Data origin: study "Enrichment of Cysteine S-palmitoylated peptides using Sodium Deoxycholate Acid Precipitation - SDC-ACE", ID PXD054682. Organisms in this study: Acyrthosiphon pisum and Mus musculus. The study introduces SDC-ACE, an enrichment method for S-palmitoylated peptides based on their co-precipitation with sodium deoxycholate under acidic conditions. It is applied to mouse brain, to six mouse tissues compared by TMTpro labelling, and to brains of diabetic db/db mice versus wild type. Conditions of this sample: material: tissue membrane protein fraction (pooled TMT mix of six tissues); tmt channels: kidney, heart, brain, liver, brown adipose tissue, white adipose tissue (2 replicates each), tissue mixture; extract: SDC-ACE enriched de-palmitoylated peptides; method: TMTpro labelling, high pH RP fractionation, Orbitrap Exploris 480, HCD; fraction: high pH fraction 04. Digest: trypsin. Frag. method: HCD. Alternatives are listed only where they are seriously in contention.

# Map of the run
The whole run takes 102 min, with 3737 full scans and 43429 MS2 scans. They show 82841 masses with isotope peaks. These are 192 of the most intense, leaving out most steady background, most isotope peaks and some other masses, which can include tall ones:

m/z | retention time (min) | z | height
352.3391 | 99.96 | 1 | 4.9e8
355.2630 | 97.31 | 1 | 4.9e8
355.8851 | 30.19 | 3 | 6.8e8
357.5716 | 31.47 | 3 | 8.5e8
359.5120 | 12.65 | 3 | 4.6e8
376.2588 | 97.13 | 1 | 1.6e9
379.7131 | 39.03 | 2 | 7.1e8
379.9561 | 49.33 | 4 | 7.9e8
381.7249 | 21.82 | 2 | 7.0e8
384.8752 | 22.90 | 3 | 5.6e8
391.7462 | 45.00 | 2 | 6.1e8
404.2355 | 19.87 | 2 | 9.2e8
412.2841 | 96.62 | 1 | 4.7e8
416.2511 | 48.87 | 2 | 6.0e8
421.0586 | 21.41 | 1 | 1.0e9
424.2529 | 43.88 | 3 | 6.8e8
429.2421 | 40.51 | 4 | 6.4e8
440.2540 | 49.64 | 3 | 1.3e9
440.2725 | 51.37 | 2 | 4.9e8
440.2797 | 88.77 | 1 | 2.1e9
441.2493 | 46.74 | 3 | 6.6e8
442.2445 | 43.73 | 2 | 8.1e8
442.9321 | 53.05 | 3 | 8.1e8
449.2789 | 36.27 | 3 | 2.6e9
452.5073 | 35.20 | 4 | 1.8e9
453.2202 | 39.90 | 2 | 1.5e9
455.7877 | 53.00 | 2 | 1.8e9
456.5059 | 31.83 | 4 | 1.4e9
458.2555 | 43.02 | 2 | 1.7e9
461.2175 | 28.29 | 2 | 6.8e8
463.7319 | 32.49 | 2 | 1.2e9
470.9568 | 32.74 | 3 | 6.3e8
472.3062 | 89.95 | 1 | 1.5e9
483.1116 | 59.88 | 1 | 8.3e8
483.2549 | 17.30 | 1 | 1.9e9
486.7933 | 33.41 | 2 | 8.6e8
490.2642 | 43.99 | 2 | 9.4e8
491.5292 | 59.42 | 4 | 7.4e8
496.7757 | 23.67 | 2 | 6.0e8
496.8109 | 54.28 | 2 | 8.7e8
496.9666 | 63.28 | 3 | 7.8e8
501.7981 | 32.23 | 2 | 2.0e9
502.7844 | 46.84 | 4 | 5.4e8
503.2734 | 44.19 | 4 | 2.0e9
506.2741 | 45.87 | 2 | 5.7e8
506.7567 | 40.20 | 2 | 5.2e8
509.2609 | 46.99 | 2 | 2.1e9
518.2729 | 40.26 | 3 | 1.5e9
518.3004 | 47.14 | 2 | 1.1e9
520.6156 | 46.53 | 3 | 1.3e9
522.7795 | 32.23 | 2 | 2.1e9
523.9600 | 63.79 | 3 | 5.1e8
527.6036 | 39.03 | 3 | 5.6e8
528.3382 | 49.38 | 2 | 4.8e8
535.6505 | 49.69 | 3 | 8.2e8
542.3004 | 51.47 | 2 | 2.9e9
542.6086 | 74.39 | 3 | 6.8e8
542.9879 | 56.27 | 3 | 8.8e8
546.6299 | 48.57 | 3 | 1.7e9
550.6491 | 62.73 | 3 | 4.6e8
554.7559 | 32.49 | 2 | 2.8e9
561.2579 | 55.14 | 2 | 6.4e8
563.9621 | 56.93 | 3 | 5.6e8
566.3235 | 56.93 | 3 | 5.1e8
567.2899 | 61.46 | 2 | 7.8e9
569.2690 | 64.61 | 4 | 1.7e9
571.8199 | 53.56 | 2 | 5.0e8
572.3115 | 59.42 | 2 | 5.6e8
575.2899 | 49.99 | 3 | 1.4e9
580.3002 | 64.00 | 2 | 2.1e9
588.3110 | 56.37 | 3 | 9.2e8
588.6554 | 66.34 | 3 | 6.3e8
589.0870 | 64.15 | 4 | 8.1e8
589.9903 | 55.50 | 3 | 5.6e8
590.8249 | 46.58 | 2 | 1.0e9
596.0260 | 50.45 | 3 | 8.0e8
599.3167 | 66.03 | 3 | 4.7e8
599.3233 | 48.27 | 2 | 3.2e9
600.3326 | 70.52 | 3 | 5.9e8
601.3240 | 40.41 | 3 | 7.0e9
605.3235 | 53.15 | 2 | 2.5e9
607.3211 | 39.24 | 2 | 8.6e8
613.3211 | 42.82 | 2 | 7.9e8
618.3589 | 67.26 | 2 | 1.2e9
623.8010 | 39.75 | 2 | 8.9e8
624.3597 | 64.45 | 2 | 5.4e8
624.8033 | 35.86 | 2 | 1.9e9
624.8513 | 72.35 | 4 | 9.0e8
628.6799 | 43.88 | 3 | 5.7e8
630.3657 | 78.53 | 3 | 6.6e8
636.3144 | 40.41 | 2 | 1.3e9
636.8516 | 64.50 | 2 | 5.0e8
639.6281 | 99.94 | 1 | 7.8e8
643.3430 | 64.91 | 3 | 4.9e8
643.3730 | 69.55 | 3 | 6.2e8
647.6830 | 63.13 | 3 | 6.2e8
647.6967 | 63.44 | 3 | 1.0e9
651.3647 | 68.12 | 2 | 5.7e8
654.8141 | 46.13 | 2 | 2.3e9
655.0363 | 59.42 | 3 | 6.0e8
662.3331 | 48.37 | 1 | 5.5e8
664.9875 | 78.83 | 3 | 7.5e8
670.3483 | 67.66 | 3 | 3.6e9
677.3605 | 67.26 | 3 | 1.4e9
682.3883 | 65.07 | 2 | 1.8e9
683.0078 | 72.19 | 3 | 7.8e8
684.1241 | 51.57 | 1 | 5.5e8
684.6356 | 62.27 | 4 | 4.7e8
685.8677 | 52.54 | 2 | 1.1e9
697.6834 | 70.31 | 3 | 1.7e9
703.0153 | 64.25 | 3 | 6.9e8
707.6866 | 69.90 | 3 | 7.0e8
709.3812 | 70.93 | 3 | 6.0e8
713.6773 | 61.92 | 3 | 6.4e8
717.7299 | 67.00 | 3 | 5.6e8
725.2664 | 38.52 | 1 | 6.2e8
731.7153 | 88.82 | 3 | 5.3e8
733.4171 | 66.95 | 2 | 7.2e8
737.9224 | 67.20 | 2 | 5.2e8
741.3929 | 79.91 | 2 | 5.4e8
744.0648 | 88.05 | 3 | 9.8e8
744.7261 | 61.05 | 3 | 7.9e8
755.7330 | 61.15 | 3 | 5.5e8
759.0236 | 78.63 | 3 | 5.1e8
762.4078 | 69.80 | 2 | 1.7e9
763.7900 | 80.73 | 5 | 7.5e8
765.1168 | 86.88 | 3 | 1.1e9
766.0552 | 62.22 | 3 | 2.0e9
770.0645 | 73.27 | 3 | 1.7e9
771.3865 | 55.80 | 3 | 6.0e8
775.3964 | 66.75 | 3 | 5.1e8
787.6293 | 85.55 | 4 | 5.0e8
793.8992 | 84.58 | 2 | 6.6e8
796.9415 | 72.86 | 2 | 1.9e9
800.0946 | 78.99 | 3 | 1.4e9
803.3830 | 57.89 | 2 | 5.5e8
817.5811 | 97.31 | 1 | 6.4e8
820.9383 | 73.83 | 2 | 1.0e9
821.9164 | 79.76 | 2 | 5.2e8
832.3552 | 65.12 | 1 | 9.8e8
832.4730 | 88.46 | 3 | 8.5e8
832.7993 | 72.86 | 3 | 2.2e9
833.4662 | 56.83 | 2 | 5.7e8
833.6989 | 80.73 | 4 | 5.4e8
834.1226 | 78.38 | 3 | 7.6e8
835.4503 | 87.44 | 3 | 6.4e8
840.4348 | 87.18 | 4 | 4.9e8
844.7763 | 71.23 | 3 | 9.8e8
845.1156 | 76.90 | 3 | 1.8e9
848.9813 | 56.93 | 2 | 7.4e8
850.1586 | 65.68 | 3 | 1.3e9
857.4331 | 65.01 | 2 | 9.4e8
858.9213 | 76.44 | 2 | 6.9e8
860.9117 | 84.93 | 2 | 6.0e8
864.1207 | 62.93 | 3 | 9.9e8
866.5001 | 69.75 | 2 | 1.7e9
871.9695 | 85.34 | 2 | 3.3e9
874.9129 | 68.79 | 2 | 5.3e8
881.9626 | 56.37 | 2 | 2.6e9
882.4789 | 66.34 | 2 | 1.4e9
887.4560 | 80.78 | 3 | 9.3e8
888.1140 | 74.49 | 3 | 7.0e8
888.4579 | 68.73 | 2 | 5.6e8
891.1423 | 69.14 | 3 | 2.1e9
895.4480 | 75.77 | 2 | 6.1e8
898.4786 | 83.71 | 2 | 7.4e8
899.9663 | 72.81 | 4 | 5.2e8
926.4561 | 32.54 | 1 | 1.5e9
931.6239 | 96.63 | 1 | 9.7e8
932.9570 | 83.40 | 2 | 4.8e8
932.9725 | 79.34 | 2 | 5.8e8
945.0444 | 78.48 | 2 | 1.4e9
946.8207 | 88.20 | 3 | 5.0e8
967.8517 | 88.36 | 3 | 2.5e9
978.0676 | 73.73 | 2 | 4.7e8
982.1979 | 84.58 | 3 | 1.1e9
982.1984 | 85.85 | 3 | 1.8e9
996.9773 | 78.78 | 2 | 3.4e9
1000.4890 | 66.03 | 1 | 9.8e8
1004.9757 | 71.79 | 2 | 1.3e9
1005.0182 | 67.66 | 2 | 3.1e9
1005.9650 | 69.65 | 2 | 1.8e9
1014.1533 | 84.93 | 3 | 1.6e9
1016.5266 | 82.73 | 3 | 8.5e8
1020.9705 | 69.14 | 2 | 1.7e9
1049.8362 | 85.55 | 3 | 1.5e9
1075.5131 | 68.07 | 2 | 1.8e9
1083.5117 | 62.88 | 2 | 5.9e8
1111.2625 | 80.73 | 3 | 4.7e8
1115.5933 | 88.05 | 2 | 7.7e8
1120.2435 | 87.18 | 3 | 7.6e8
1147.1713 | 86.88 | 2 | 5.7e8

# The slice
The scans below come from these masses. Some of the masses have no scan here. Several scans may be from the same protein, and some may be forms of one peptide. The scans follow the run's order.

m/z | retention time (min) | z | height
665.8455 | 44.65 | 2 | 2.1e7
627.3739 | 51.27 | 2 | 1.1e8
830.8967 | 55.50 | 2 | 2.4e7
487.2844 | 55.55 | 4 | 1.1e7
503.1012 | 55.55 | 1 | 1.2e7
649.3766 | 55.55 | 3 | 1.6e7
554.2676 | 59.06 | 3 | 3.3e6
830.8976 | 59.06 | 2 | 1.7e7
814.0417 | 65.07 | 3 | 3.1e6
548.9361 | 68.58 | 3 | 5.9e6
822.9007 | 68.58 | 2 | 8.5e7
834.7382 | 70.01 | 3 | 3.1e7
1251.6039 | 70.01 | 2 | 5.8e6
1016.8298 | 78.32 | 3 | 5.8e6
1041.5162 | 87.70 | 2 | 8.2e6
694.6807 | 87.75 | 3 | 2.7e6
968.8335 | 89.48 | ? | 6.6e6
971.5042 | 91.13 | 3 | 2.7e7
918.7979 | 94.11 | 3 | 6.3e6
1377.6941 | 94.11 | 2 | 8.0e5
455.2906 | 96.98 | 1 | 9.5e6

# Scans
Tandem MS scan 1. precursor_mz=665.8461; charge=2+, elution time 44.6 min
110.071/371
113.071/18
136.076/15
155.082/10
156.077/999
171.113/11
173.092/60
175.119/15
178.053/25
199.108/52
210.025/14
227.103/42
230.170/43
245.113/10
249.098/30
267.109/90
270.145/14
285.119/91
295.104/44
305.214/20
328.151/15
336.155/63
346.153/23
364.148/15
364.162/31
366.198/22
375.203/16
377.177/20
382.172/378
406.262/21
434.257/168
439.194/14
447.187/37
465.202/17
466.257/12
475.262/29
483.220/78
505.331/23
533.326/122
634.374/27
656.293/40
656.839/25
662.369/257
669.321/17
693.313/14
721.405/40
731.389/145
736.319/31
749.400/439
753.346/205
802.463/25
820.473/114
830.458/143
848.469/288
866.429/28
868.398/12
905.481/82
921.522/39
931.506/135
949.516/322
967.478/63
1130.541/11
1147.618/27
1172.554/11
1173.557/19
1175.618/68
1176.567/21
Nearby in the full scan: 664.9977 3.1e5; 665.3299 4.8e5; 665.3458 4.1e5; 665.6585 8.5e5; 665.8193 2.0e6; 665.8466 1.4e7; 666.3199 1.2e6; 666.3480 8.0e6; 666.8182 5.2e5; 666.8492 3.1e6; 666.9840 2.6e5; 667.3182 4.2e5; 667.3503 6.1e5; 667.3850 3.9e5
Peptide matches:
1) [TMTpro]-EVESVTPEH [very high, 99%]
From: Trifunctional enzyme subunit alpha, mitochondrial (Hadha, Q8BMS1)
Fragment annotation: 110.07 [imm(H)], 156.08 [y1], 171.11 [internal TP-CO], 199.11 [internal TP], 227.10 [internal PE], 267.11 [y2-H2O], 285.12 [y2], 305.21 [whole tag], 328.15 [internal TPE], 364.16 [y3-H2O], 382.17 [y3], 406.26 [a1], 434.26 [b1], 483.22 [y4], 505.33 [a2], 533.33 [b2], 634.37 [a3], 656.84 [prec-H2O++], 662.37 [b3], 669.32 [y6], 721.41 [a4], 731.39 [b4-H2O], 749.40 [b4], 820.47 [a5], 830.46 [b5-H2O], 848.47 [b5], 921.52 [a6], 931.51 [b6-H2O], 949.52 [b6], 1147.62 [a8], 1175.62 [b8]

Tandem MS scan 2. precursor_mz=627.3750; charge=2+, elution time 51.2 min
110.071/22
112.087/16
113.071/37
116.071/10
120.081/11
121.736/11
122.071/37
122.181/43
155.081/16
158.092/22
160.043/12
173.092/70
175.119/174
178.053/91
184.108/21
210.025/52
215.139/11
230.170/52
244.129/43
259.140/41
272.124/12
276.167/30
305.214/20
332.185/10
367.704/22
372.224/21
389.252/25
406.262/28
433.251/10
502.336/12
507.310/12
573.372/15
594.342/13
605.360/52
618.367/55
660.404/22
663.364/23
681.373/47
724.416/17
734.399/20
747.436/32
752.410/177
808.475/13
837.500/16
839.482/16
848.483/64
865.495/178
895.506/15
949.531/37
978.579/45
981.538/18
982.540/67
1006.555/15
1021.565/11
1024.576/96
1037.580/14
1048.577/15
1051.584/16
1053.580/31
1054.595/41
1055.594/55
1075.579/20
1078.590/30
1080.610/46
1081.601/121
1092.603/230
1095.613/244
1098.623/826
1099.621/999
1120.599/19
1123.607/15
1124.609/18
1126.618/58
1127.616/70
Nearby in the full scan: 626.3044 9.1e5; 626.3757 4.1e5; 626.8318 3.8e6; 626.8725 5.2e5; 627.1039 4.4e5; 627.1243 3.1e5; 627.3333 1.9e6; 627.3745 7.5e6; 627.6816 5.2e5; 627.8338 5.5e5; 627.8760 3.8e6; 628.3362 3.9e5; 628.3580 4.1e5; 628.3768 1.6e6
Peptide matches:
1) [TMTpro]-TTSSALLTR [very high, 99%]
From: Trifunctional enzyme subunit alpha, mitochondrial (Hadha, Q8BMS1)
Fragment annotation: 112.09 [imm(R-NH3)], 158.09 [y1-NH3], 175.12 [y1], 259.14 [y2-NH3], 276.17 [y2], 305.21 [whole tag], 372.22 [y3-NH3], 389.25 [y3], 406.26 [b1], 502.34 [y4], 507.31 [b2], 573.37 [y5], 594.34 [b3], 618.37 [prec-H2O++], 660.40 [y6], 663.36 [b4-H2O], 681.37 [b4], 724.42 [a5], 734.40 [b5-H2O], 747.44 [y7], 752.41 [b5], 837.50 [a6], 848.48 [y8], 865.50 [b6], 978.58 [b7]

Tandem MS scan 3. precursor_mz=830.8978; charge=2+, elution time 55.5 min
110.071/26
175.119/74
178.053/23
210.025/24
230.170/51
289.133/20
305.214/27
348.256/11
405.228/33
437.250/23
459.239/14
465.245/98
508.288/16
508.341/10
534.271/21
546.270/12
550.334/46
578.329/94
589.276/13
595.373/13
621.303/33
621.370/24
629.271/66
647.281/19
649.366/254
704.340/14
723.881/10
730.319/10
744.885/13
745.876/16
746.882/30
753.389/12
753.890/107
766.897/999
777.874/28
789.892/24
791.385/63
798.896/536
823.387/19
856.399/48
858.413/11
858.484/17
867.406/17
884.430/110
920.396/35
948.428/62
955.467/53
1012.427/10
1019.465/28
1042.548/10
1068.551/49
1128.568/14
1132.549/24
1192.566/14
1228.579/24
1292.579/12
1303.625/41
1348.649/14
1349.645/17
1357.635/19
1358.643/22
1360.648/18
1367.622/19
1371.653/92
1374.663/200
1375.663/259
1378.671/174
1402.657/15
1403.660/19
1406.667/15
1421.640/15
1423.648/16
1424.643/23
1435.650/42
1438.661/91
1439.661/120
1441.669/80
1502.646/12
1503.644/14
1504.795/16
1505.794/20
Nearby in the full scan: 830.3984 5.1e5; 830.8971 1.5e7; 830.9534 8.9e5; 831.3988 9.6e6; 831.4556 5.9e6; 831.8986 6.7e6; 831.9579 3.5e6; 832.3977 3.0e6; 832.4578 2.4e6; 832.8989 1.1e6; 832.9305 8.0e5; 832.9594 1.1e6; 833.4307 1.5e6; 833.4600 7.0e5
Peptide matches:
1) [TMTpro]-C[Carbamidomethyl]LAPM[Oxidation]M[Oxidation]SEVMR [very high, 99%]
From: Trifunctional enzyme subunit alpha, mitochondrial (Hadha, Q8BMS1)
Fragment annotation: 175.12 [y1], 289.13 [y2-NH3], 305.21 [whole tag], 405.23 [y3], 437.25 [a1], 465.25 [b1], 534.27 [y4], 550.33 [a2], 578.33 [b2], 621.30 [y5], 621.37 [a3], 649.37 [b3], 704.34 [y6-CH4SO], 798.90 [prec-CH4SO++], 948.43 [y8-CH4SO], 1012.43 [y8], 1019.47 [y9-CH4SO], 1132.55 [y10-CH4SO], 1192.57 [b8-CH4SO]

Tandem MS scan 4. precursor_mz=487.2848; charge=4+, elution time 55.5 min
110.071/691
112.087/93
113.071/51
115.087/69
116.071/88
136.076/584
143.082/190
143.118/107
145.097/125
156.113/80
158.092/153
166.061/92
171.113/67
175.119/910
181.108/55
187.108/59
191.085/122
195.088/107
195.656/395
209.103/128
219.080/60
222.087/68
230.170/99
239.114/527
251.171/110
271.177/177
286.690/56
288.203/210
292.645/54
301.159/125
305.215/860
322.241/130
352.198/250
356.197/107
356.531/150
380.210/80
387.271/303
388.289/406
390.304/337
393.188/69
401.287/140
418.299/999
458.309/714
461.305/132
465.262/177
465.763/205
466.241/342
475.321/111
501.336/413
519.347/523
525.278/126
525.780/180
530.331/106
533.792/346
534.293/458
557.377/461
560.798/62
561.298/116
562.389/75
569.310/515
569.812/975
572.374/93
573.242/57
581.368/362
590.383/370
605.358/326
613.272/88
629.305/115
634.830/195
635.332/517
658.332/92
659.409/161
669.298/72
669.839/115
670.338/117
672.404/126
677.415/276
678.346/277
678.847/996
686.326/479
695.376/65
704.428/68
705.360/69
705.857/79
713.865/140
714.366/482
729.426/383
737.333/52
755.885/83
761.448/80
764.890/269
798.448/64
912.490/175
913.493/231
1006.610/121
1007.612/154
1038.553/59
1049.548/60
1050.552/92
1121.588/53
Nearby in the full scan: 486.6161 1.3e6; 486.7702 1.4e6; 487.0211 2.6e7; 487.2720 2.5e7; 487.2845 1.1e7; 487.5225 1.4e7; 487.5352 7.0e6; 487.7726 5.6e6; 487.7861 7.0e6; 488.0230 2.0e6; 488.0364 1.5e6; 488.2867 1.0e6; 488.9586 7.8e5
Peptide matches:
1) THINYGVK[TMTpro]GDVAVIR [very high, 99%]
From: Trifunctional enzyme subunit alpha, mitochondrial (Hadha, Q8BMS1)
Fragment annotation: 110.07 [imm(H)], 112.09 [imm(R-NH3)], 136.08 [imm(Y)], 158.09 [y1-NH3], 175.12 [y1], 239.11 [b2], 271.18 [y2-NH3], 288.20 [y2], 305.22 [whole tag], 352.20 [b3], 387.27 [y3], 458.31 [y4], 466.24 [b4], 557.38 [y5], 581.37 [y8++], 605.36 [internal K[TMTpro]GD], 629.31 [b5], 658.33 [a6], 659.41 [y10++], 669.30 [b6-NH3], 672.40 [y6], 686.33 [b6], 695.38 [b10++], 704.43 [internal VK[TMTpro]GD], 729.43 [y7]

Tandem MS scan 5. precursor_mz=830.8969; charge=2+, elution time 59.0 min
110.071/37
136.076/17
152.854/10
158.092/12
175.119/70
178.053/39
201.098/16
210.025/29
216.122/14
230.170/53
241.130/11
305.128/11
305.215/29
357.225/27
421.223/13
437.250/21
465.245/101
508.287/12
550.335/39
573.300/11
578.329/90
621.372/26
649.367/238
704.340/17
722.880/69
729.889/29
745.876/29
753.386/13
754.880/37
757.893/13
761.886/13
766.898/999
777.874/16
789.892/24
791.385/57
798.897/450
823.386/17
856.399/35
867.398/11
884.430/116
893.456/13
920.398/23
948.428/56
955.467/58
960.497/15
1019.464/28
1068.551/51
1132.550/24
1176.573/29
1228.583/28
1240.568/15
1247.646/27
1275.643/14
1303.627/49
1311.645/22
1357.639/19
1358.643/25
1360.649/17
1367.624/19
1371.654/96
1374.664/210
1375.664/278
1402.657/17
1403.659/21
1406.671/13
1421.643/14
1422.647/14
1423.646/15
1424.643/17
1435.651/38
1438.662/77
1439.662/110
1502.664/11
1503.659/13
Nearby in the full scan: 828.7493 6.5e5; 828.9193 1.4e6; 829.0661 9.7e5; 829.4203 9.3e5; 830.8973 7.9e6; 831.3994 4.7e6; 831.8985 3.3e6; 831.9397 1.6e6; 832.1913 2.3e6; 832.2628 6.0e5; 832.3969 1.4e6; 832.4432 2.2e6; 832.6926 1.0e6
The same precursor as scan 3, but 4 min later. A modification may sit on another residue here, which would move the fragments between the two sites. The peaks in common include that scan's b1, b2, b3 and y1.
Peptide matches:
1) [TMTpro]-C[Carbamidomethyl]LAPM[Oxidation]MSEVM[Oxidation]R [high, 85%]
2) something unlisted [very low, 15%]
From: Trifunctional enzyme subunit alpha, mitochondrial (Hadha, Q8BMS1)
Fragment annotation: 158.09 [y1-NH3], 175.12 [y1], 305.13 [y2-NH3], 305.22 [whole tag], 357.23 [y3-CH4SO], 421.22 [y3], 437.25 [a1], 465.25 [b1], 550.34 [a2], 573.30 [y5-CH4SO], 578.33 [b2], 621.37 [a3], 649.37 [b3], 704.34 [y6-CH4SO], 798.90 [prec-CH4SO++], 893.46 [b5], 948.43 [y8-CH4SO], 960.50 [b6-CH4SO], 1019.46 [y9-CH4SO], 1132.55 [y10-CH4SO], 1176.57 [b8-CH4SO], 1240.57 [b8], 1275.64 [b9-CH4SO]

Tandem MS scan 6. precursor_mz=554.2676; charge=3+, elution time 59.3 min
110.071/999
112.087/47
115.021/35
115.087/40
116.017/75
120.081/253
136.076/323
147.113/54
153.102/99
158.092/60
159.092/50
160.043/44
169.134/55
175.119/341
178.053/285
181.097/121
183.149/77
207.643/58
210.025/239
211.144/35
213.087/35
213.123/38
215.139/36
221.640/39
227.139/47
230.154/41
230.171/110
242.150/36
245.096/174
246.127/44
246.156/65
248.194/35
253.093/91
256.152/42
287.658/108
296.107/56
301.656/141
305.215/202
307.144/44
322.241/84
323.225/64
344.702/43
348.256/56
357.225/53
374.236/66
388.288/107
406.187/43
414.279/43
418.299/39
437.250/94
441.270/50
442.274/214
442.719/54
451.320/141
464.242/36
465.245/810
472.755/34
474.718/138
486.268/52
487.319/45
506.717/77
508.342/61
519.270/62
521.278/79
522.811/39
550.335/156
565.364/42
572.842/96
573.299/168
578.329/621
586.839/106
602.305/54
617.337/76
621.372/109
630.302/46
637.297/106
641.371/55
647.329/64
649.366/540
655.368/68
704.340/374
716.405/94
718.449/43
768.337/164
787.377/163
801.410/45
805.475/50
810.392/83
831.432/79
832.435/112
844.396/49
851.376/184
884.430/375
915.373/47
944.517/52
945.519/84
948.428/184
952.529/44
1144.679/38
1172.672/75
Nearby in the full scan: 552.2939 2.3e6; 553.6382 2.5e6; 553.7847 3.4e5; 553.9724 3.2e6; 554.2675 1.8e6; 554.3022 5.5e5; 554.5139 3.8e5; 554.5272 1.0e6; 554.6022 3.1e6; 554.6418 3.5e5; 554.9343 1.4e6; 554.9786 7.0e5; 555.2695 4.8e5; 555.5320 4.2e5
The same neutral mass as scan 3, in a different charge state, but 4 min later. A modification may sit on another residue here, which would move the fragments between the two sites. The peaks in common include scan 3's b1, b2, b3 and y1.
Peptide matches:
1) [TMTpro]-C[Carbamidomethyl]LAPM[Oxidation]MSEVM[Oxidation]R [high, 95%]
From: Trifunctional enzyme subunit alpha, mitochondrial (Hadha, Q8BMS1)
Fragment annotation: 112.09 [imm(R-NH3)], 158.09 [y1-NH3], 175.12 [y1], 305.22 [whole tag], 357.23 [y3-CH4SO], 437.25 [a1], 465.25 [b1], 474.72 [y8-CH4SO++], 486.27 [y4-CH4SO], 506.72 [y8++], 550.34 [a2], 573.30 [y5-CH4SO], 578.33 [b2], 621.37 [a3], 637.30 [y5], 649.37 [b3], 704.34 [y6-CH4SO], 768.34 [y6], 851.38 [y7-CH4SO], 915.37 [y7], 948.43 [y8-CH4SO]

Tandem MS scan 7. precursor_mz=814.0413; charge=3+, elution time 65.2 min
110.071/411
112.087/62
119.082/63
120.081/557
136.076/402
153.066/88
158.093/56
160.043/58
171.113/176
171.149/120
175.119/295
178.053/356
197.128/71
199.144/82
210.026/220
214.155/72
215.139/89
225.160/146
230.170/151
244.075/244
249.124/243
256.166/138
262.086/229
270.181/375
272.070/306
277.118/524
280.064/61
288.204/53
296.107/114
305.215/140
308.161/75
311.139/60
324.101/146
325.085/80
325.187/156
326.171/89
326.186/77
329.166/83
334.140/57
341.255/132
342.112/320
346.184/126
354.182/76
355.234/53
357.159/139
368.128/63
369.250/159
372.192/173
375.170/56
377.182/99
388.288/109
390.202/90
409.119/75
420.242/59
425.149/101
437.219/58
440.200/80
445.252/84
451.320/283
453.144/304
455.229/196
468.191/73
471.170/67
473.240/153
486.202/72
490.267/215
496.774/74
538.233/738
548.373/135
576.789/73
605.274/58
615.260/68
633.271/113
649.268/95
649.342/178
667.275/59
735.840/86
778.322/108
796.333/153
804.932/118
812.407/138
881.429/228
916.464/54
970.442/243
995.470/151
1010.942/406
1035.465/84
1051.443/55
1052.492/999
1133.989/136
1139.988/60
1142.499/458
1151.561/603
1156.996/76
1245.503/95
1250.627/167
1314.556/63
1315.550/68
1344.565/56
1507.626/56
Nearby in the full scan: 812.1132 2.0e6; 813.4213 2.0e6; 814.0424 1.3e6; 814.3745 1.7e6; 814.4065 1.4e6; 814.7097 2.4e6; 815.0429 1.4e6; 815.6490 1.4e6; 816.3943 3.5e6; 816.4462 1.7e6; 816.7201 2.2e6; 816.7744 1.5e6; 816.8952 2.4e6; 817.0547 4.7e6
Peptide matches:
1) [TMTpro]-DGWNRYVC[Carbamidomethyl]DC[Carbamidomethyl]SGTGYLGR [high, 90%]
From: Neurexin-1 (Nrxn1, Q9CS84)
Fragment annotation: 112.09 [imm(R-NH3)], 136.08 [imm(Y)], 158.09 [y1-NH3], 175.12 [y1], 305.22 [whole tag], 420.24 [b1], 735.84 [b9++], 916.46 [b5-NH3], 970.44 [y9], 1010.94 [y17++], 1245.50 [y11], 1344.57 [y12], 1507.63 [y13]

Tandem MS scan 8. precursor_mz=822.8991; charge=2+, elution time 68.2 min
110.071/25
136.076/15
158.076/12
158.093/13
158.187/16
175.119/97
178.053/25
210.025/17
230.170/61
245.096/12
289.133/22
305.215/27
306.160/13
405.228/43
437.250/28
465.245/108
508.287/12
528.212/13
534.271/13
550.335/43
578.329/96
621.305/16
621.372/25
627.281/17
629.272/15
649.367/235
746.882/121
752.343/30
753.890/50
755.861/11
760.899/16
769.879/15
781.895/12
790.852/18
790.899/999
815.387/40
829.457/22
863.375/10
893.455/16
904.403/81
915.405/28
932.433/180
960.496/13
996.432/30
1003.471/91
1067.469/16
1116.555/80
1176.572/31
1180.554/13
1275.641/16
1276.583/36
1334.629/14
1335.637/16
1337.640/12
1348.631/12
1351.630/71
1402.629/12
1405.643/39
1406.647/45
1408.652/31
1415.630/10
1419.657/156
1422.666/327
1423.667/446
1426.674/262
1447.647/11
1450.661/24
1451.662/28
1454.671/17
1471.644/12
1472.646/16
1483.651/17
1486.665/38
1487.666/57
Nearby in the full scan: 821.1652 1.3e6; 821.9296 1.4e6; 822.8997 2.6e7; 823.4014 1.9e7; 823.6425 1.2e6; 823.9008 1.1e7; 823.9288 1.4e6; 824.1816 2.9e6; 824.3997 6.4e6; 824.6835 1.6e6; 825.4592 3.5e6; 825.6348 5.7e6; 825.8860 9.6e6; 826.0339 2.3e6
Compared with scan 5, the neutral mass is about 16.00 Da lighter. Shared peaks include that scan's b1, b2, b3, b5 and y1. Moved by the same mass: scan 5's y3 to 405.23.
Peptide matches:
1) [TMTpro]-C[Carbamidomethyl]LAPM[Oxidation]MSEVMR [very high, 99%]
From: Trifunctional enzyme subunit alpha, mitochondrial (Hadha, Q8BMS1)
Fragment annotation: 158.09 [y1-NH3], 175.12 [y1], 289.13 [y2-NH3], 305.22 [whole tag], 306.16 [y2], 405.23 [y3], 437.25 [a1], 465.25 [b1], 534.27 [y4], 550.34 [a2], 578.33 [b2], 621.31 [y5], 621.37 [a3], 649.37 [b3], 752.34 [y6], 790.90 [prec-CH4SO++], 829.46 [b5-CH4SO], 893.46 [b5], 932.43 [y8-CH4SO], 960.50 [b6-CH4SO], 996.43 [y8], 1003.47 [y9-CH4SO], 1067.47 [y9], 1116.56 [y10-CH4SO], 1176.57 [b8-CH4SO], 1180.55 [y10], 1275.64 [b9-CH4SO]

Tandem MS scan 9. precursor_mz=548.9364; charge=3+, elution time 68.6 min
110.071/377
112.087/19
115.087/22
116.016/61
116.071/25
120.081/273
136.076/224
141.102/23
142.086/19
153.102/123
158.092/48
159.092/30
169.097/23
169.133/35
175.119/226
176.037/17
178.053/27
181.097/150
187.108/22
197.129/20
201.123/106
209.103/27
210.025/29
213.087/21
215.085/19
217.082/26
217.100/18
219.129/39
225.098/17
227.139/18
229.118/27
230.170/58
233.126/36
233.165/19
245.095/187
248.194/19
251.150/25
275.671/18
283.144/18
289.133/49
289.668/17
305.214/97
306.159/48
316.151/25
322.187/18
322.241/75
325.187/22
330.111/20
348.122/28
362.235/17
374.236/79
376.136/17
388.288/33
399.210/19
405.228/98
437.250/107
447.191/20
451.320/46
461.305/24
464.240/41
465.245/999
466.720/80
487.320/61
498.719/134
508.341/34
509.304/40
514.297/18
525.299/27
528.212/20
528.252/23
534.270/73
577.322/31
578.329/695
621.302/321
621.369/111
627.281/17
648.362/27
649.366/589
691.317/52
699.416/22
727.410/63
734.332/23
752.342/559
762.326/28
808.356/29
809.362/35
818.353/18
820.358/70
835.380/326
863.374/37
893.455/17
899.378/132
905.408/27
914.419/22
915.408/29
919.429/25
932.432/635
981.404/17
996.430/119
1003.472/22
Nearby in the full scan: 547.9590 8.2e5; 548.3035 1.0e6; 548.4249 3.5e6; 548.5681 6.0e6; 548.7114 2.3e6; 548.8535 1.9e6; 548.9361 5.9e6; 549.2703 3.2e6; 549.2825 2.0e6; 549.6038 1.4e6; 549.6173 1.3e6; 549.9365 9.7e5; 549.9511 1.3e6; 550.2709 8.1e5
Same neutral mass as scan 8, at another charge and at about the same time. The peaks in common include that scan's b5, y1, y2, y3, y4, y5, y6 and y8.
Peptide matches:
1) [TMTpro]-C[Carbamidomethyl]LAPM[Oxidation]MSEVMR [very high, 99%]
From: Trifunctional enzyme subunit alpha, mitochondrial (Hadha, Q8BMS1)
Fragment annotation: 112.09 [imm(R-NH3)], 141.10 [internal AP-CO], 158.09 [y1-NH3], 169.10 [internal AP], 175.12 [y1], 201.12 [internal EV-CO], 217.08 [internal SE], 217.10 [internal PM[Oxidation]-CO], 229.12 [internal EV], 245.10 [internal PM[Oxidation]], 289.13 [y2-NH3], 305.21 [whole tag], 306.16 [y2], 316.15 [internal SEV], 330.11 [internal MSE-H2O], 348.12 [internal MSE], 376.14 [internal PM[Oxidation]M], 405.23 [y3], 437.25 [a1], 447.19 [internal MSEV], 465.25 [b1], 466.72 [y8-CH4SO++], 498.72 [y8++], 534.27 [y4], 578.33 [b2], 621.30 [y5], 621.37 [a3], 649.37 [b3], 734.33 [y6-H2O], 752.34 [y6], 835.38 [y7-CH4SO], 893.46 [b5], 899.38 [y7], 932.43 [y8-CH4SO], 996.43 [y8], 1003.47 [y9-CH4SO]
Likely also present: [TMTpro]-GFAFVEYESHR [z=3] - 399.21 [y3], 509.30 [b2], 528.25 [y4], 691.32 [y5], 727.41 [b4], 820.36 [y6], 919.43 [y7]

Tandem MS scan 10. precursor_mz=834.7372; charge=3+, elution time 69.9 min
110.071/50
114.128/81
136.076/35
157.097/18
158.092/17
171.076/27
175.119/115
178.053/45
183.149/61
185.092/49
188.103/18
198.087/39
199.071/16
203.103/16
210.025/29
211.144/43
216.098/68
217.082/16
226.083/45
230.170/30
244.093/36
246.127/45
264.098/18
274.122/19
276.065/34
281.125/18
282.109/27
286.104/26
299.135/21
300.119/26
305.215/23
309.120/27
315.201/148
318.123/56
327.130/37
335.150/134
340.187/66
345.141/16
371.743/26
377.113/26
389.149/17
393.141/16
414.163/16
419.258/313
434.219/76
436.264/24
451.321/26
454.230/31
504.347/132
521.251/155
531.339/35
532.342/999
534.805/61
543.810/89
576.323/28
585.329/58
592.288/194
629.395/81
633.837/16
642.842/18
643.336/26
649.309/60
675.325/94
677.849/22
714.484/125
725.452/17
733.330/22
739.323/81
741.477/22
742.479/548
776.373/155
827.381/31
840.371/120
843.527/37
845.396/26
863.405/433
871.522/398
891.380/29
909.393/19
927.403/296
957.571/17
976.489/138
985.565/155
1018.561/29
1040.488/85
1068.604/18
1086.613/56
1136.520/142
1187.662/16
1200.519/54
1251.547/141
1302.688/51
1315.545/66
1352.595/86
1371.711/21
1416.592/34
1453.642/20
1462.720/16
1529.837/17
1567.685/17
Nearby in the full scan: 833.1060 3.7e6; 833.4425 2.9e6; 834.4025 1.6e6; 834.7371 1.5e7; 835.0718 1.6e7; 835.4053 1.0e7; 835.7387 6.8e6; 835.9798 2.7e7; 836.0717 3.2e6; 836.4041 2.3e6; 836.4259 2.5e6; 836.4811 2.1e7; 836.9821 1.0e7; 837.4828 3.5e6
Peptide matches:
1) [TMTpro]-NLPIENTTDC[Carbamidomethyl]LSTM[Oxidation]ASVC[Carbamidomethyl]R [very high, 99%]
From: CYFIP-related Rac1 interactor B (Cyrib, Q921M7)
Fragment annotation: 158.09 [y1-NH3], 175.12 [y1], 183.15 [internal LP-CO], 185.09 [internal TT-H2O], 188.10 [internal NT-CO], 198.09 [internal NT-H2O], 199.07 [internal TD-H2O], 203.10 [internal TT], 211.14 [internal LP], 216.10 [internal NT], 217.08 [internal TD], 226.08 [internal EN-H2O], 244.09 [internal EN], 246.13 [internal C[Carbamidomethyl]L-CO], 274.12 [internal C[Carbamidomethyl]L], 276.07 [internal DC[Carbamidomethyl]], 305.22 [whole tag], 318.12 [y2-NH3], 327.13 [internal ENT-H2O], 335.15 [y2], 340.19 [internal PIE], 345.14 [internal ENT], 377.11 [internal TDC[Carbamidomethyl]], 389.15 [internal DC[Carbamidomethyl]L], 419.26 [b1], 434.22 [y3], 454.23 [internal PIEN], 504.35 [a2], 521.25 [y4], 532.34 [b2], 592.29 [y5], 629.40 [b3], 675.33 [y6-CH4SO], 714.48 [a4], 725.45 [b4-NH3], 739.32 [y6], 742.48 [b4], 776.37 [y7-CH4SO], 840.37 [y7], 843.53 [a5], 863.41 [y8-CH4SO], 871.52 [b5], 909.39 [y8-H2O], 927.40 [y8], 957.57 [a6], 976.49 [y9-CH4SO], 985.57 [b6], 1040.49 [y9], 1068.60 [b7-H2O], 1086.61 [b7], 1136.52 [y10-CH4SO], 1187.66 [b8], 1200.52 [y10], 1251.55 [y11-CH4SO], 1302.69 [b9], 1315.55 [y11], 1352.60 [y12-CH4SO], 1416.59 [y12], 1453.64 [y13-CH4SO], 1462.72 [b10], 1567.69 [y14-CH4SO]

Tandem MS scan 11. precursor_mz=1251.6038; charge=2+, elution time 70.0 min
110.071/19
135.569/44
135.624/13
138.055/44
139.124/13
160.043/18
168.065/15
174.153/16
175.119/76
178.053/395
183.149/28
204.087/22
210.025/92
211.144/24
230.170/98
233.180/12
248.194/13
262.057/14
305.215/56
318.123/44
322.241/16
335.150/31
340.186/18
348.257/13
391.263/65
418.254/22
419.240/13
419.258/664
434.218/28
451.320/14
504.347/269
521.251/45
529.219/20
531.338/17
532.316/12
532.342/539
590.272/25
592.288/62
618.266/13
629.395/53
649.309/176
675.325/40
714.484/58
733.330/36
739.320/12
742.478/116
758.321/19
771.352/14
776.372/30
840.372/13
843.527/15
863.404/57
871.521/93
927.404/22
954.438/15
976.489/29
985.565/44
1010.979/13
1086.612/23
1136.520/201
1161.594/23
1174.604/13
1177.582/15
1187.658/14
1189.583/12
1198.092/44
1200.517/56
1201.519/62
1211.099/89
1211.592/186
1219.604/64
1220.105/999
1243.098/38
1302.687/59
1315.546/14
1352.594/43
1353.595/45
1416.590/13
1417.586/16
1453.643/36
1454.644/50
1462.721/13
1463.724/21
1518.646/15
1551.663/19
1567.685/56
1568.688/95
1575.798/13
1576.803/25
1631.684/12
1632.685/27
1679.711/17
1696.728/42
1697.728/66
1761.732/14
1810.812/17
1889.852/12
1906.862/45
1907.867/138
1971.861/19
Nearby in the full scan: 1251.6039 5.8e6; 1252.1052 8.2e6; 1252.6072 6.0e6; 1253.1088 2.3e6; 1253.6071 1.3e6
The same neutral mass as scan 10, at another charge and at about the same time. The peaks in common include scan 10's y4, y5, y6, y7, y8, y10, y11 and y12.
Peptide matches:
1) [TMTpro]-NLPIENTTDC[Carbamidomethyl]LSTM[Oxidation]ASVC[Carbamidomethyl]R [very high, 99%]
From: CYFIP-related Rac1 interactor B (Cyrib, Q921M7)
Fragment annotation: 175.12 [y1], 305.22 [whole tag], 318.12 [y2-NH3], 335.15 [y2], 340.19 [internal PIE], 391.26 [a1], 419.26 [b1], 434.22 [y3], 504.35 [a2], 521.25 [y4], 532.34 [b2], 592.29 [y5], 629.40 [b3], 675.33 [y6-CH4SO], 714.48 [a4], 739.32 [y6], 742.48 [b4], 776.37 [y7-CH4SO], 840.37 [y7], 843.53 [a5], 863.40 [y8-CH4SO], 871.52 [b5], 927.40 [y8], 976.49 [y9-CH4SO], 985.57 [b6], 1086.61 [b7], 1136.52 [y10-CH4SO], 1187.66 [b8], 1200.52 [y10], 1201.52 [y10 iso1], 1219.60 [prec-CH4SO++], 1243.10 [prec-NH3++], 1302.69 [b9], 1315.55 [y11], 1352.59 [y12-CH4SO], 1353.60 [y12-CH4SO iso1], 1416.59 [y12], 1417.59 [y12 iso1], 1453.64 [y13-CH4SO], 1454.64 [y13-CH4SO iso1], 1462.72 [b10], 1463.72 [b10 iso1], 1567.69 [y14-CH4SO], 1568.69 [y14-CH4SO iso1], 1575.80 [b11], 1631.68 [y14], 1696.73 [y15-CH4SO], 1697.73 [y15-CH4SO iso1], 1906.86 [y17-CH4SO]

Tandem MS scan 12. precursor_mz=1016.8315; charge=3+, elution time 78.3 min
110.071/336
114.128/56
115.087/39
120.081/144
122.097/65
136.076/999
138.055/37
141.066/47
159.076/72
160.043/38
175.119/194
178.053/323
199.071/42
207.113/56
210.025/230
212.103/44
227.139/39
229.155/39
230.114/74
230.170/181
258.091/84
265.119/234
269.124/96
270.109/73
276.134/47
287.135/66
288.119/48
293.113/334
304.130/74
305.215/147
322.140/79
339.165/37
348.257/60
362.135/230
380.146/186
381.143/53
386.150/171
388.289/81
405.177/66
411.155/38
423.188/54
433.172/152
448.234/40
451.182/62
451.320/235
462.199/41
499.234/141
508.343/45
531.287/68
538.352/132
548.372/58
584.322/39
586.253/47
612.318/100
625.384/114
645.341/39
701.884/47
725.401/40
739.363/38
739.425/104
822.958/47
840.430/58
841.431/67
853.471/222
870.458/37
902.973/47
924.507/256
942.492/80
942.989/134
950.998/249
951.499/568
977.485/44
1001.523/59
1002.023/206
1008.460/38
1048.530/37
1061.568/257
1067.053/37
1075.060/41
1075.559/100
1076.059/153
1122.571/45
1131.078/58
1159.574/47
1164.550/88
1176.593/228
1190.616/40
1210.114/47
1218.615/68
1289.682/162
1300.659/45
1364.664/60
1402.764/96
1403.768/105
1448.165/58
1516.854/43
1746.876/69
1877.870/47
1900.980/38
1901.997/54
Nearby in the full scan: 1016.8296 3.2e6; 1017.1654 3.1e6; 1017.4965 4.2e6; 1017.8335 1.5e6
Peptide matches:
1) YESAYGTQFTPC[Carbamidomethyl]QLLLDHANNSSK[TMTpro] [very high, 99%]
From: Trifunctional enzyme subunit alpha, mitochondrial (Hadha, Q8BMS1)
Fragment annotation: 110.07 [imm(H)], 120.08 [imm(F)], 136.08 [imm(Y)], 141.07 [internal SA-H2O], 159.08 [internal SA], 212.10 [internal TQ-H2O], 230.11 [internal TQ], 258.09 [internal PC[Carbamidomethyl]], 265.12 [a2], 269.12 [internal GTQ-H2O], 270.11 [internal ESA-H2O], 276.13 [internal QF], 287.14 [internal GTQ], 288.12 [internal ESA], 293.11 [b2], 304.13 [internal SAY-H2O], 305.22 [whole tag], 322.14 [internal SAY], 362.14 [b3-H2O], 380.15 [b3], 386.15 [internal PC[Carbamidomethyl]Q], 423.19 [a4], 433.17 [b4-H2O], 451.18 [b4], 451.32 [y1], 499.23 [internal PC[Carbamidomethyl]QL], 531.29 [y7++], 538.35 [y2], 612.32 [internal PC[Carbamidomethyl]QLL], 625.38 [y3], 645.34 [y9++], 701.88 [y10++], 725.40 [internal PC[Carbamidomethyl]QLLL], 739.43 [y4], 853.47 [y5], 924.51 [y6], 942.49 [y14-NH3++], 942.99 [y14-NH3++ iso1], 951.00 [y14++], 1001.52 [y15++], 1061.57 [y7], 1075.06 [y16++], 1075.56 [y16++ iso1], 1076.06 [y16++ iso2], 1159.57 [y8-NH3], 1176.59 [y8], 1289.68 [y9], 1402.76 [y10], 1403.77 [y10 iso1], 1900.98 [y14], 1902.00 [y14 iso1]

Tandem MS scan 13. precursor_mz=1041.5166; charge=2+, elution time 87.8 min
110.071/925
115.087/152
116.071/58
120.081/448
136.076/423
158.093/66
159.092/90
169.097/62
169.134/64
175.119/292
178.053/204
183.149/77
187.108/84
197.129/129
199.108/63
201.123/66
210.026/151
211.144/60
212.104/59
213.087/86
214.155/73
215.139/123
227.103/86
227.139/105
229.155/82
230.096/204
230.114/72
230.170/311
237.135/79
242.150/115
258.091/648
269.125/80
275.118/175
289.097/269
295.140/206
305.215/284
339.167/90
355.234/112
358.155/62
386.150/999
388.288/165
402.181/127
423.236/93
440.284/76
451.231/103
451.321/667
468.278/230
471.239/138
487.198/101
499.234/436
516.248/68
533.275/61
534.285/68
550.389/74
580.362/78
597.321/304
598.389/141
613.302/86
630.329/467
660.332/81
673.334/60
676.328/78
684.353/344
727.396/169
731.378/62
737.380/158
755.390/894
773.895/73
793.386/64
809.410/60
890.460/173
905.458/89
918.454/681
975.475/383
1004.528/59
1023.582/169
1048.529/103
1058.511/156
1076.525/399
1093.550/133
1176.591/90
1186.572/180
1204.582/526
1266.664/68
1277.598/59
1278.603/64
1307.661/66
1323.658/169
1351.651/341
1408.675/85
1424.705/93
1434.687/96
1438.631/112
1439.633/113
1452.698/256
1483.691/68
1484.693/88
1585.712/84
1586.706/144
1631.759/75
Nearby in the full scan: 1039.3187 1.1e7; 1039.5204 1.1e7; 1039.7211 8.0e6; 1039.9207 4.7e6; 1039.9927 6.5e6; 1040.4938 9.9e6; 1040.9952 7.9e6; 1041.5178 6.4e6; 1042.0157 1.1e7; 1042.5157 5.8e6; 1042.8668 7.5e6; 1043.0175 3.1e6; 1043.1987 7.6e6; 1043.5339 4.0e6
Peptide matches:
1) [TMTpro]-YESAYGTQFTPC[Carbamidomethyl]QLL [very high, 99%]
From: Trifunctional enzyme subunit alpha, mitochondrial (Hadha, Q8BMS1)
Fragment annotation: 120.08 [imm(F)], 136.08 [imm(Y)], 305.22 [whole tag], 355.23 [y3-H2O], 386.15 [internal PC[Carbamidomethyl]Q], 402.18 [internal C[Carbamidomethyl]QL], 440.28 [a1], 468.28 [b1], 487.20 [internal TPC[Carbamidomethyl]Q], 499.23 [internal PC[Carbamidomethyl]QL], 516.25 [y4-NH3], 533.28 [y4], 597.32 [b2], 613.30 [y5-NH3], 630.33 [y5], 684.35 [b3], 727.40 [a4], 731.38 [y6], 737.38 [b4-H2O], 755.39 [b4], 890.46 [a5], 918.45 [b5], 975.48 [b6], 1048.53 [a7], 1058.51 [b7-H2O], 1076.53 [b7], 1176.59 [a8], 1186.57 [b8-H2O], 1204.58 [b8], 1323.66 [a9], 1351.65 [b9], 1424.71 [a10], 1434.69 [b10-H2O], 1452.70 [b10]

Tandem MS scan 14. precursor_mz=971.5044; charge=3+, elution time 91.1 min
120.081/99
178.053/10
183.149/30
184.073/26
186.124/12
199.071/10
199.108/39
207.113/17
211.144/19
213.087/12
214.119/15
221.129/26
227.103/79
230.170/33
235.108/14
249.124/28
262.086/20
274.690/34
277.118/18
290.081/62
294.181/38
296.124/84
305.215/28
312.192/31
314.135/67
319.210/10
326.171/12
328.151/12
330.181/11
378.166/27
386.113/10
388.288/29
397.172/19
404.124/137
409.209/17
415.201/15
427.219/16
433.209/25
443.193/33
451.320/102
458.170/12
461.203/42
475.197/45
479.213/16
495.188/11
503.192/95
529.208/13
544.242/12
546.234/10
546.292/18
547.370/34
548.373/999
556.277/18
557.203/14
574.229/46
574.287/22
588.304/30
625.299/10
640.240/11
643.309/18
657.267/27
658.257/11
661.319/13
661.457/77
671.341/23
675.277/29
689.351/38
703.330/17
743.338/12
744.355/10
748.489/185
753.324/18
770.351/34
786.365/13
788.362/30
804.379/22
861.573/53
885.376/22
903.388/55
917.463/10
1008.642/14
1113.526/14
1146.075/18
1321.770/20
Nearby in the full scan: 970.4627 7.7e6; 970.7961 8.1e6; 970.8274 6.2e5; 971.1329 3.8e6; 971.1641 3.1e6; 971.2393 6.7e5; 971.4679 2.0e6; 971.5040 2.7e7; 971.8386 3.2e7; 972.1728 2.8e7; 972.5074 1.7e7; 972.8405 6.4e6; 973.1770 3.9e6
Peptide matches:
1) C[Carbamidomethyl]ENVATLDPITFETPESFISLPK[TMTpro] [very high, 99%]
From: Neurexin-1 (Nrxn1, Q9CS84)
Fragment annotation: 120.08 [imm(F)], 183.15 [internal PI-CO], 186.12 [internal NV-CO], 199.11 [internal TP], 207.11 [internal SF-CO], 211.14 [internal PI], 213.09 [internal DP], 214.12 [internal NV], 221.13 [internal TF-CO], 227.10 [internal PE], 235.11 [internal SF], 249.12 [internal TF], 262.09 [a2], 274.69 [y2++], 277.12 [internal FE], 290.08 [b2], 294.18 [internal PIT-H2O], 296.12 [internal PES-H2O], 305.22 [whole tag], 312.19 [internal PIT], 314.14 [internal PES], 326.17 [internal LDP], 328.15 [internal ETP], 378.17 [internal TFE], 386.11 [b3-H2O], 404.12 [b3], 427.22 [internal TLDP], 451.32 [y1], 461.20 [internal PESF], 475.20 [a4], 479.21 [internal TFET], 503.19 [b4], 546.23 [a5], 548.37 [y2], 557.20 [b5-NH3], 574.23 [b5], 574.29 [internal PESFI], 588.30 [internal PITFE], 657.27 [b6-H2O], 658.26 [b6-NH3], 661.32 [internal PESFIS], 661.46 [y3], 675.28 [b6], 689.35 [internal PITFET], 748.49 [y4], 770.35 [b7-H2O], 788.36 [b7], 861.57 [y5], 885.38 [b8-H2O], 903.39 [b8], 1008.64 [y6], 1113.53 [b10], 1321.77 [y9]

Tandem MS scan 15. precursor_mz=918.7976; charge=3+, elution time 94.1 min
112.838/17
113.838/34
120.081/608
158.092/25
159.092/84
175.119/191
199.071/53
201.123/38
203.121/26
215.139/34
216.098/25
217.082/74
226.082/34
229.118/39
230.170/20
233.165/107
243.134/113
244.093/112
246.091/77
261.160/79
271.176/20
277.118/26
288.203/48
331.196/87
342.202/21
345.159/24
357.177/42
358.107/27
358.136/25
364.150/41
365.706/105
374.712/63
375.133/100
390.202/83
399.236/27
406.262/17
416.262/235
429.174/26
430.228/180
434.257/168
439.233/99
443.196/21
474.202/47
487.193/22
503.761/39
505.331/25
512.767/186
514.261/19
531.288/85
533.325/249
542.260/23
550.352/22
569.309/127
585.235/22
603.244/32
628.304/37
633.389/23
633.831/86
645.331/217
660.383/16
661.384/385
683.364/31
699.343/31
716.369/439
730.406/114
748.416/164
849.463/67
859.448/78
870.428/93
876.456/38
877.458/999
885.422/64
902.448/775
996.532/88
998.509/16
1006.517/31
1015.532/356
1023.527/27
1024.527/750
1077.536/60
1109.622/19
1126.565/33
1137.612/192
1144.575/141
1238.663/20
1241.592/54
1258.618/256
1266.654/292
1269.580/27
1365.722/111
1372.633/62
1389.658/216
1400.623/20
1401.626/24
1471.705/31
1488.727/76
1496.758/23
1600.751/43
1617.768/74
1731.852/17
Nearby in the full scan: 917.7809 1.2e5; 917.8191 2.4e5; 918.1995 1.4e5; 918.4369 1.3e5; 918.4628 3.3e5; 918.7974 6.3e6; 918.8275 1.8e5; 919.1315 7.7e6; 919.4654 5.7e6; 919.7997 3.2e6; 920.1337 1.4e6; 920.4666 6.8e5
Peptide matches:
1) [TMTpro]-EVQSEFIEVMNEIWANDQIR [very high, 99%]
From: Trifunctional enzyme subunit alpha, mitochondrial (Hadha, Q8BMS1)
Fragment annotation: 120.08 [imm(F)], 158.09 [y1-NH3], 159.09 [imm(W)], 175.12 [y1], 199.07 [internal SE-H2O], 201.12 [internal EV-CO], 215.14 [internal IE-CO], 216.10 [internal QS], 217.08 [internal SE], 226.08 [internal NE-H2O], 229.12 [internal EV], 233.17 [internal FI-CO], 243.13 [internal IE], 244.09 [internal NE], 246.09 [internal MN], 261.16 [internal FI], 271.18 [y2-NH3], 277.12 [internal EF], 288.20 [y2], 342.20 [internal IEV], 345.16 [internal VMN], 357.18 [internal NEI], 358.14 [internal NDQ], 364.15 [internal SEF], 375.13 [internal MNE], 390.20 [internal EFI], 399.24 [y3-NH3], 406.26 [a1], 416.26 [y3], 429.17 [internal ANDQ], 434.26 [b1], 474.20 [internal EVMN], 487.19 [internal WAND], 505.33 [a2], 514.26 [y4-NH3], 531.29 [y4], 533.33 [b2], 628.30 [y5-NH3], 633.39 [a3], 645.33 [y5], 661.38 [b3], 699.34 [y6-NH3], 716.37 [y6], 730.41 [b4-H2O], 748.42 [b4], 849.46 [a5], 859.45 [b5-H2O], 877.46 [b5], 885.42 [y7-NH3], 902.45 [y7], 996.53 [a6], 998.51 [y8-NH3], 1006.52 [b6-H2O], 1015.53 [y8], 1024.53 [b6], 1109.62 [a7], 1126.57 [y9-H2O], 1137.61 [b7], 1144.58 [y9], 1238.66 [a8], 1241.59 [y10-NH3], 1258.62 [y10], 1266.65 [b8], 1365.72 [b9], 1372.63 [y11-NH3], 1389.66 [y11], 1471.71 [y12-NH3], 1488.73 [y12], 1496.76 [b10], 1600.75 [y13-NH3], 1617.77 [y13]

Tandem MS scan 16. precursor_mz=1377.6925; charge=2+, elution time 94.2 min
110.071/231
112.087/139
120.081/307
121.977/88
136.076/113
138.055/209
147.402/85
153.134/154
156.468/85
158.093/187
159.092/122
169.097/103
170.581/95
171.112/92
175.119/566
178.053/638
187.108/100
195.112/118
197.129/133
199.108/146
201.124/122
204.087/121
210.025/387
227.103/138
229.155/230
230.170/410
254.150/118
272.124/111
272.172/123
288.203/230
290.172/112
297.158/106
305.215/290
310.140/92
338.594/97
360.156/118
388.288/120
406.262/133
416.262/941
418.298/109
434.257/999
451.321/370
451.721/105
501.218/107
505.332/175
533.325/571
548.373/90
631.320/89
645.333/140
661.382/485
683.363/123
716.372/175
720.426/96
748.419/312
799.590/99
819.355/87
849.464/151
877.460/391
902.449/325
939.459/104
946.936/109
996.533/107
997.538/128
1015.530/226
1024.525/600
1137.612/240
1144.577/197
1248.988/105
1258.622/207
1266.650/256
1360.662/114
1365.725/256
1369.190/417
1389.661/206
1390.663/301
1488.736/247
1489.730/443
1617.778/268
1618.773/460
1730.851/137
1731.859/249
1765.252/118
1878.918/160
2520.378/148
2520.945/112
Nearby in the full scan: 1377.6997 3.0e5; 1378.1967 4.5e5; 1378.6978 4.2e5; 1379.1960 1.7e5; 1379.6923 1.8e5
The same neutral mass as scan 15, in a different charge state and at about the same time. Shared peaks include scan 15's y6, y7, y8, y9, y10, y11, y12 and y13.
Peptide matches:
1) [TMTpro]-EVQSEFIEVMNEIWANDQIR [very high, 99%]
From: Trifunctional enzyme subunit alpha, mitochondrial (Hadha, Q8BMS1)
Fragment annotation: 112.09 [imm(R-NH3)], 120.08 [imm(F)], 158.09 [y1-NH3], 159.09 [imm(W)], 175.12 [y1], 288.20 [y2], 305.22 [whole tag], 360.16 [internal EVM], 406.26 [a1], 416.26 [y3], 434.26 [b1], 505.33 [a2], 533.33 [b2], 645.33 [y5], 661.38 [b3], 716.37 [y6], 720.43 [a4], 748.42 [b4], 849.46 [a5], 877.46 [b5], 902.45 [y7], 939.46 [y15++], 996.53 [a6], 997.54 [a6 iso1], 1015.53 [y8], 1024.53 [b6], 1137.61 [b7], 1144.58 [y9], 1258.62 [y10], 1266.65 [b8], 1365.73 [b9], 1369.19 [prec-NH3++], 1389.66 [y11], 1390.66 [y11 iso1], 1488.74 [y12], 1489.73 [y12 iso1], 1617.78 [y13], 1618.77 [y13 iso1], 1730.85 [y14], 1731.86 [y14 iso1]

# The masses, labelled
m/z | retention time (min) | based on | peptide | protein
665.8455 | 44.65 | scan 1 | [TMTpro]-EVESVTPEH | Hadha
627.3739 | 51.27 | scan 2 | [TMTpro]-TTSSALLTR | Hadha
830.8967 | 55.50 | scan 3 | [TMTpro]-C[Carbamidomethyl]LAPM[Oxidation]M[Oxidation]SEVMR | Hadha
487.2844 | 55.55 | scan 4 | THINYGVK[TMTpro]GDVAVIR | Hadha
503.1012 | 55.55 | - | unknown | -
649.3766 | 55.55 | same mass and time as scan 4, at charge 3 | THINYGVK[TMTpro]GDVAVIR | Hadha
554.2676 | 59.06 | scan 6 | [TMTpro]-C[Carbamidomethyl]LAPM[Oxidation]MSEVM[Oxidation]R | Hadha
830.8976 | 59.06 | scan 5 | [TMTpro]-C[Carbamidomethyl]LAPM[Oxidation]MSEVM[Oxidation]R | Hadha
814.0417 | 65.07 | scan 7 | [TMTpro]-DGWNRYVC[Carbamidomethyl]DC[Carbamidomethyl]SGTGYLGR | Nrxn1
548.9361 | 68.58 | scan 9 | [TMTpro]-C[Carbamidomethyl]LAPM[Oxidation]MSEVMR | Hadha
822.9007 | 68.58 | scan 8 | [TMTpro]-C[Carbamidomethyl]LAPM[Oxidation]MSEVMR | Hadha
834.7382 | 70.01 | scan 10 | [TMTpro]-NLPIENTTDC[Carbamidomethyl]LSTM[Oxidation]ASVC[Carbamidomethyl]R | Cyrib
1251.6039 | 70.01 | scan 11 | [TMTpro]-NLPIENTTDC[Carbamidomethyl]LSTM[Oxidation]ASVC[Carbamidomethyl]R | Cyrib
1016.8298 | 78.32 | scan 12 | YESAYGTQFTPC[Carbamidomethyl]QLLLDHANNSSK[TMTpro] | Hadha
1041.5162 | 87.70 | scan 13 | [TMTpro]-YESAYGTQFTPC[Carbamidomethyl]QLL | Hadha
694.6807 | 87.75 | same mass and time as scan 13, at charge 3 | [TMTpro]-YESAYGTQFTPC[Carbamidomethyl]QLL | Hadha
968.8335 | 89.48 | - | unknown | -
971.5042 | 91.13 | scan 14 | C[Carbamidomethyl]ENVATLDPITFETPESFISLPK[TMTpro] | Nrxn1
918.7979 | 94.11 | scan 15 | [TMTpro]-EVQSEFIEVMNEIWANDQIR | Hadha
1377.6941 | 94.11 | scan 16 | [TMTpro]-EVQSEFIEVMNEIWANDQIR | Hadha
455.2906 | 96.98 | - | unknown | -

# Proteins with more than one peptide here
- Scans 1, 2, 3, 4, 5, 6, 8, 9, 12, 13, 15 and 16: 7 peptides of Trifunctional enzyme subunit alpha, mitochondrial (Hadha, Q8BMS1). These scans cover residues 30-53, 67-86, 461-469, 550-560 and 736-759 of its 763 residues.
- Scans 7 and 14: 2 peptides of Neurexin-1 (Nrxn1, Q9CS84). These scans cover residues 480-502 and 700-717 of its 1514 residues.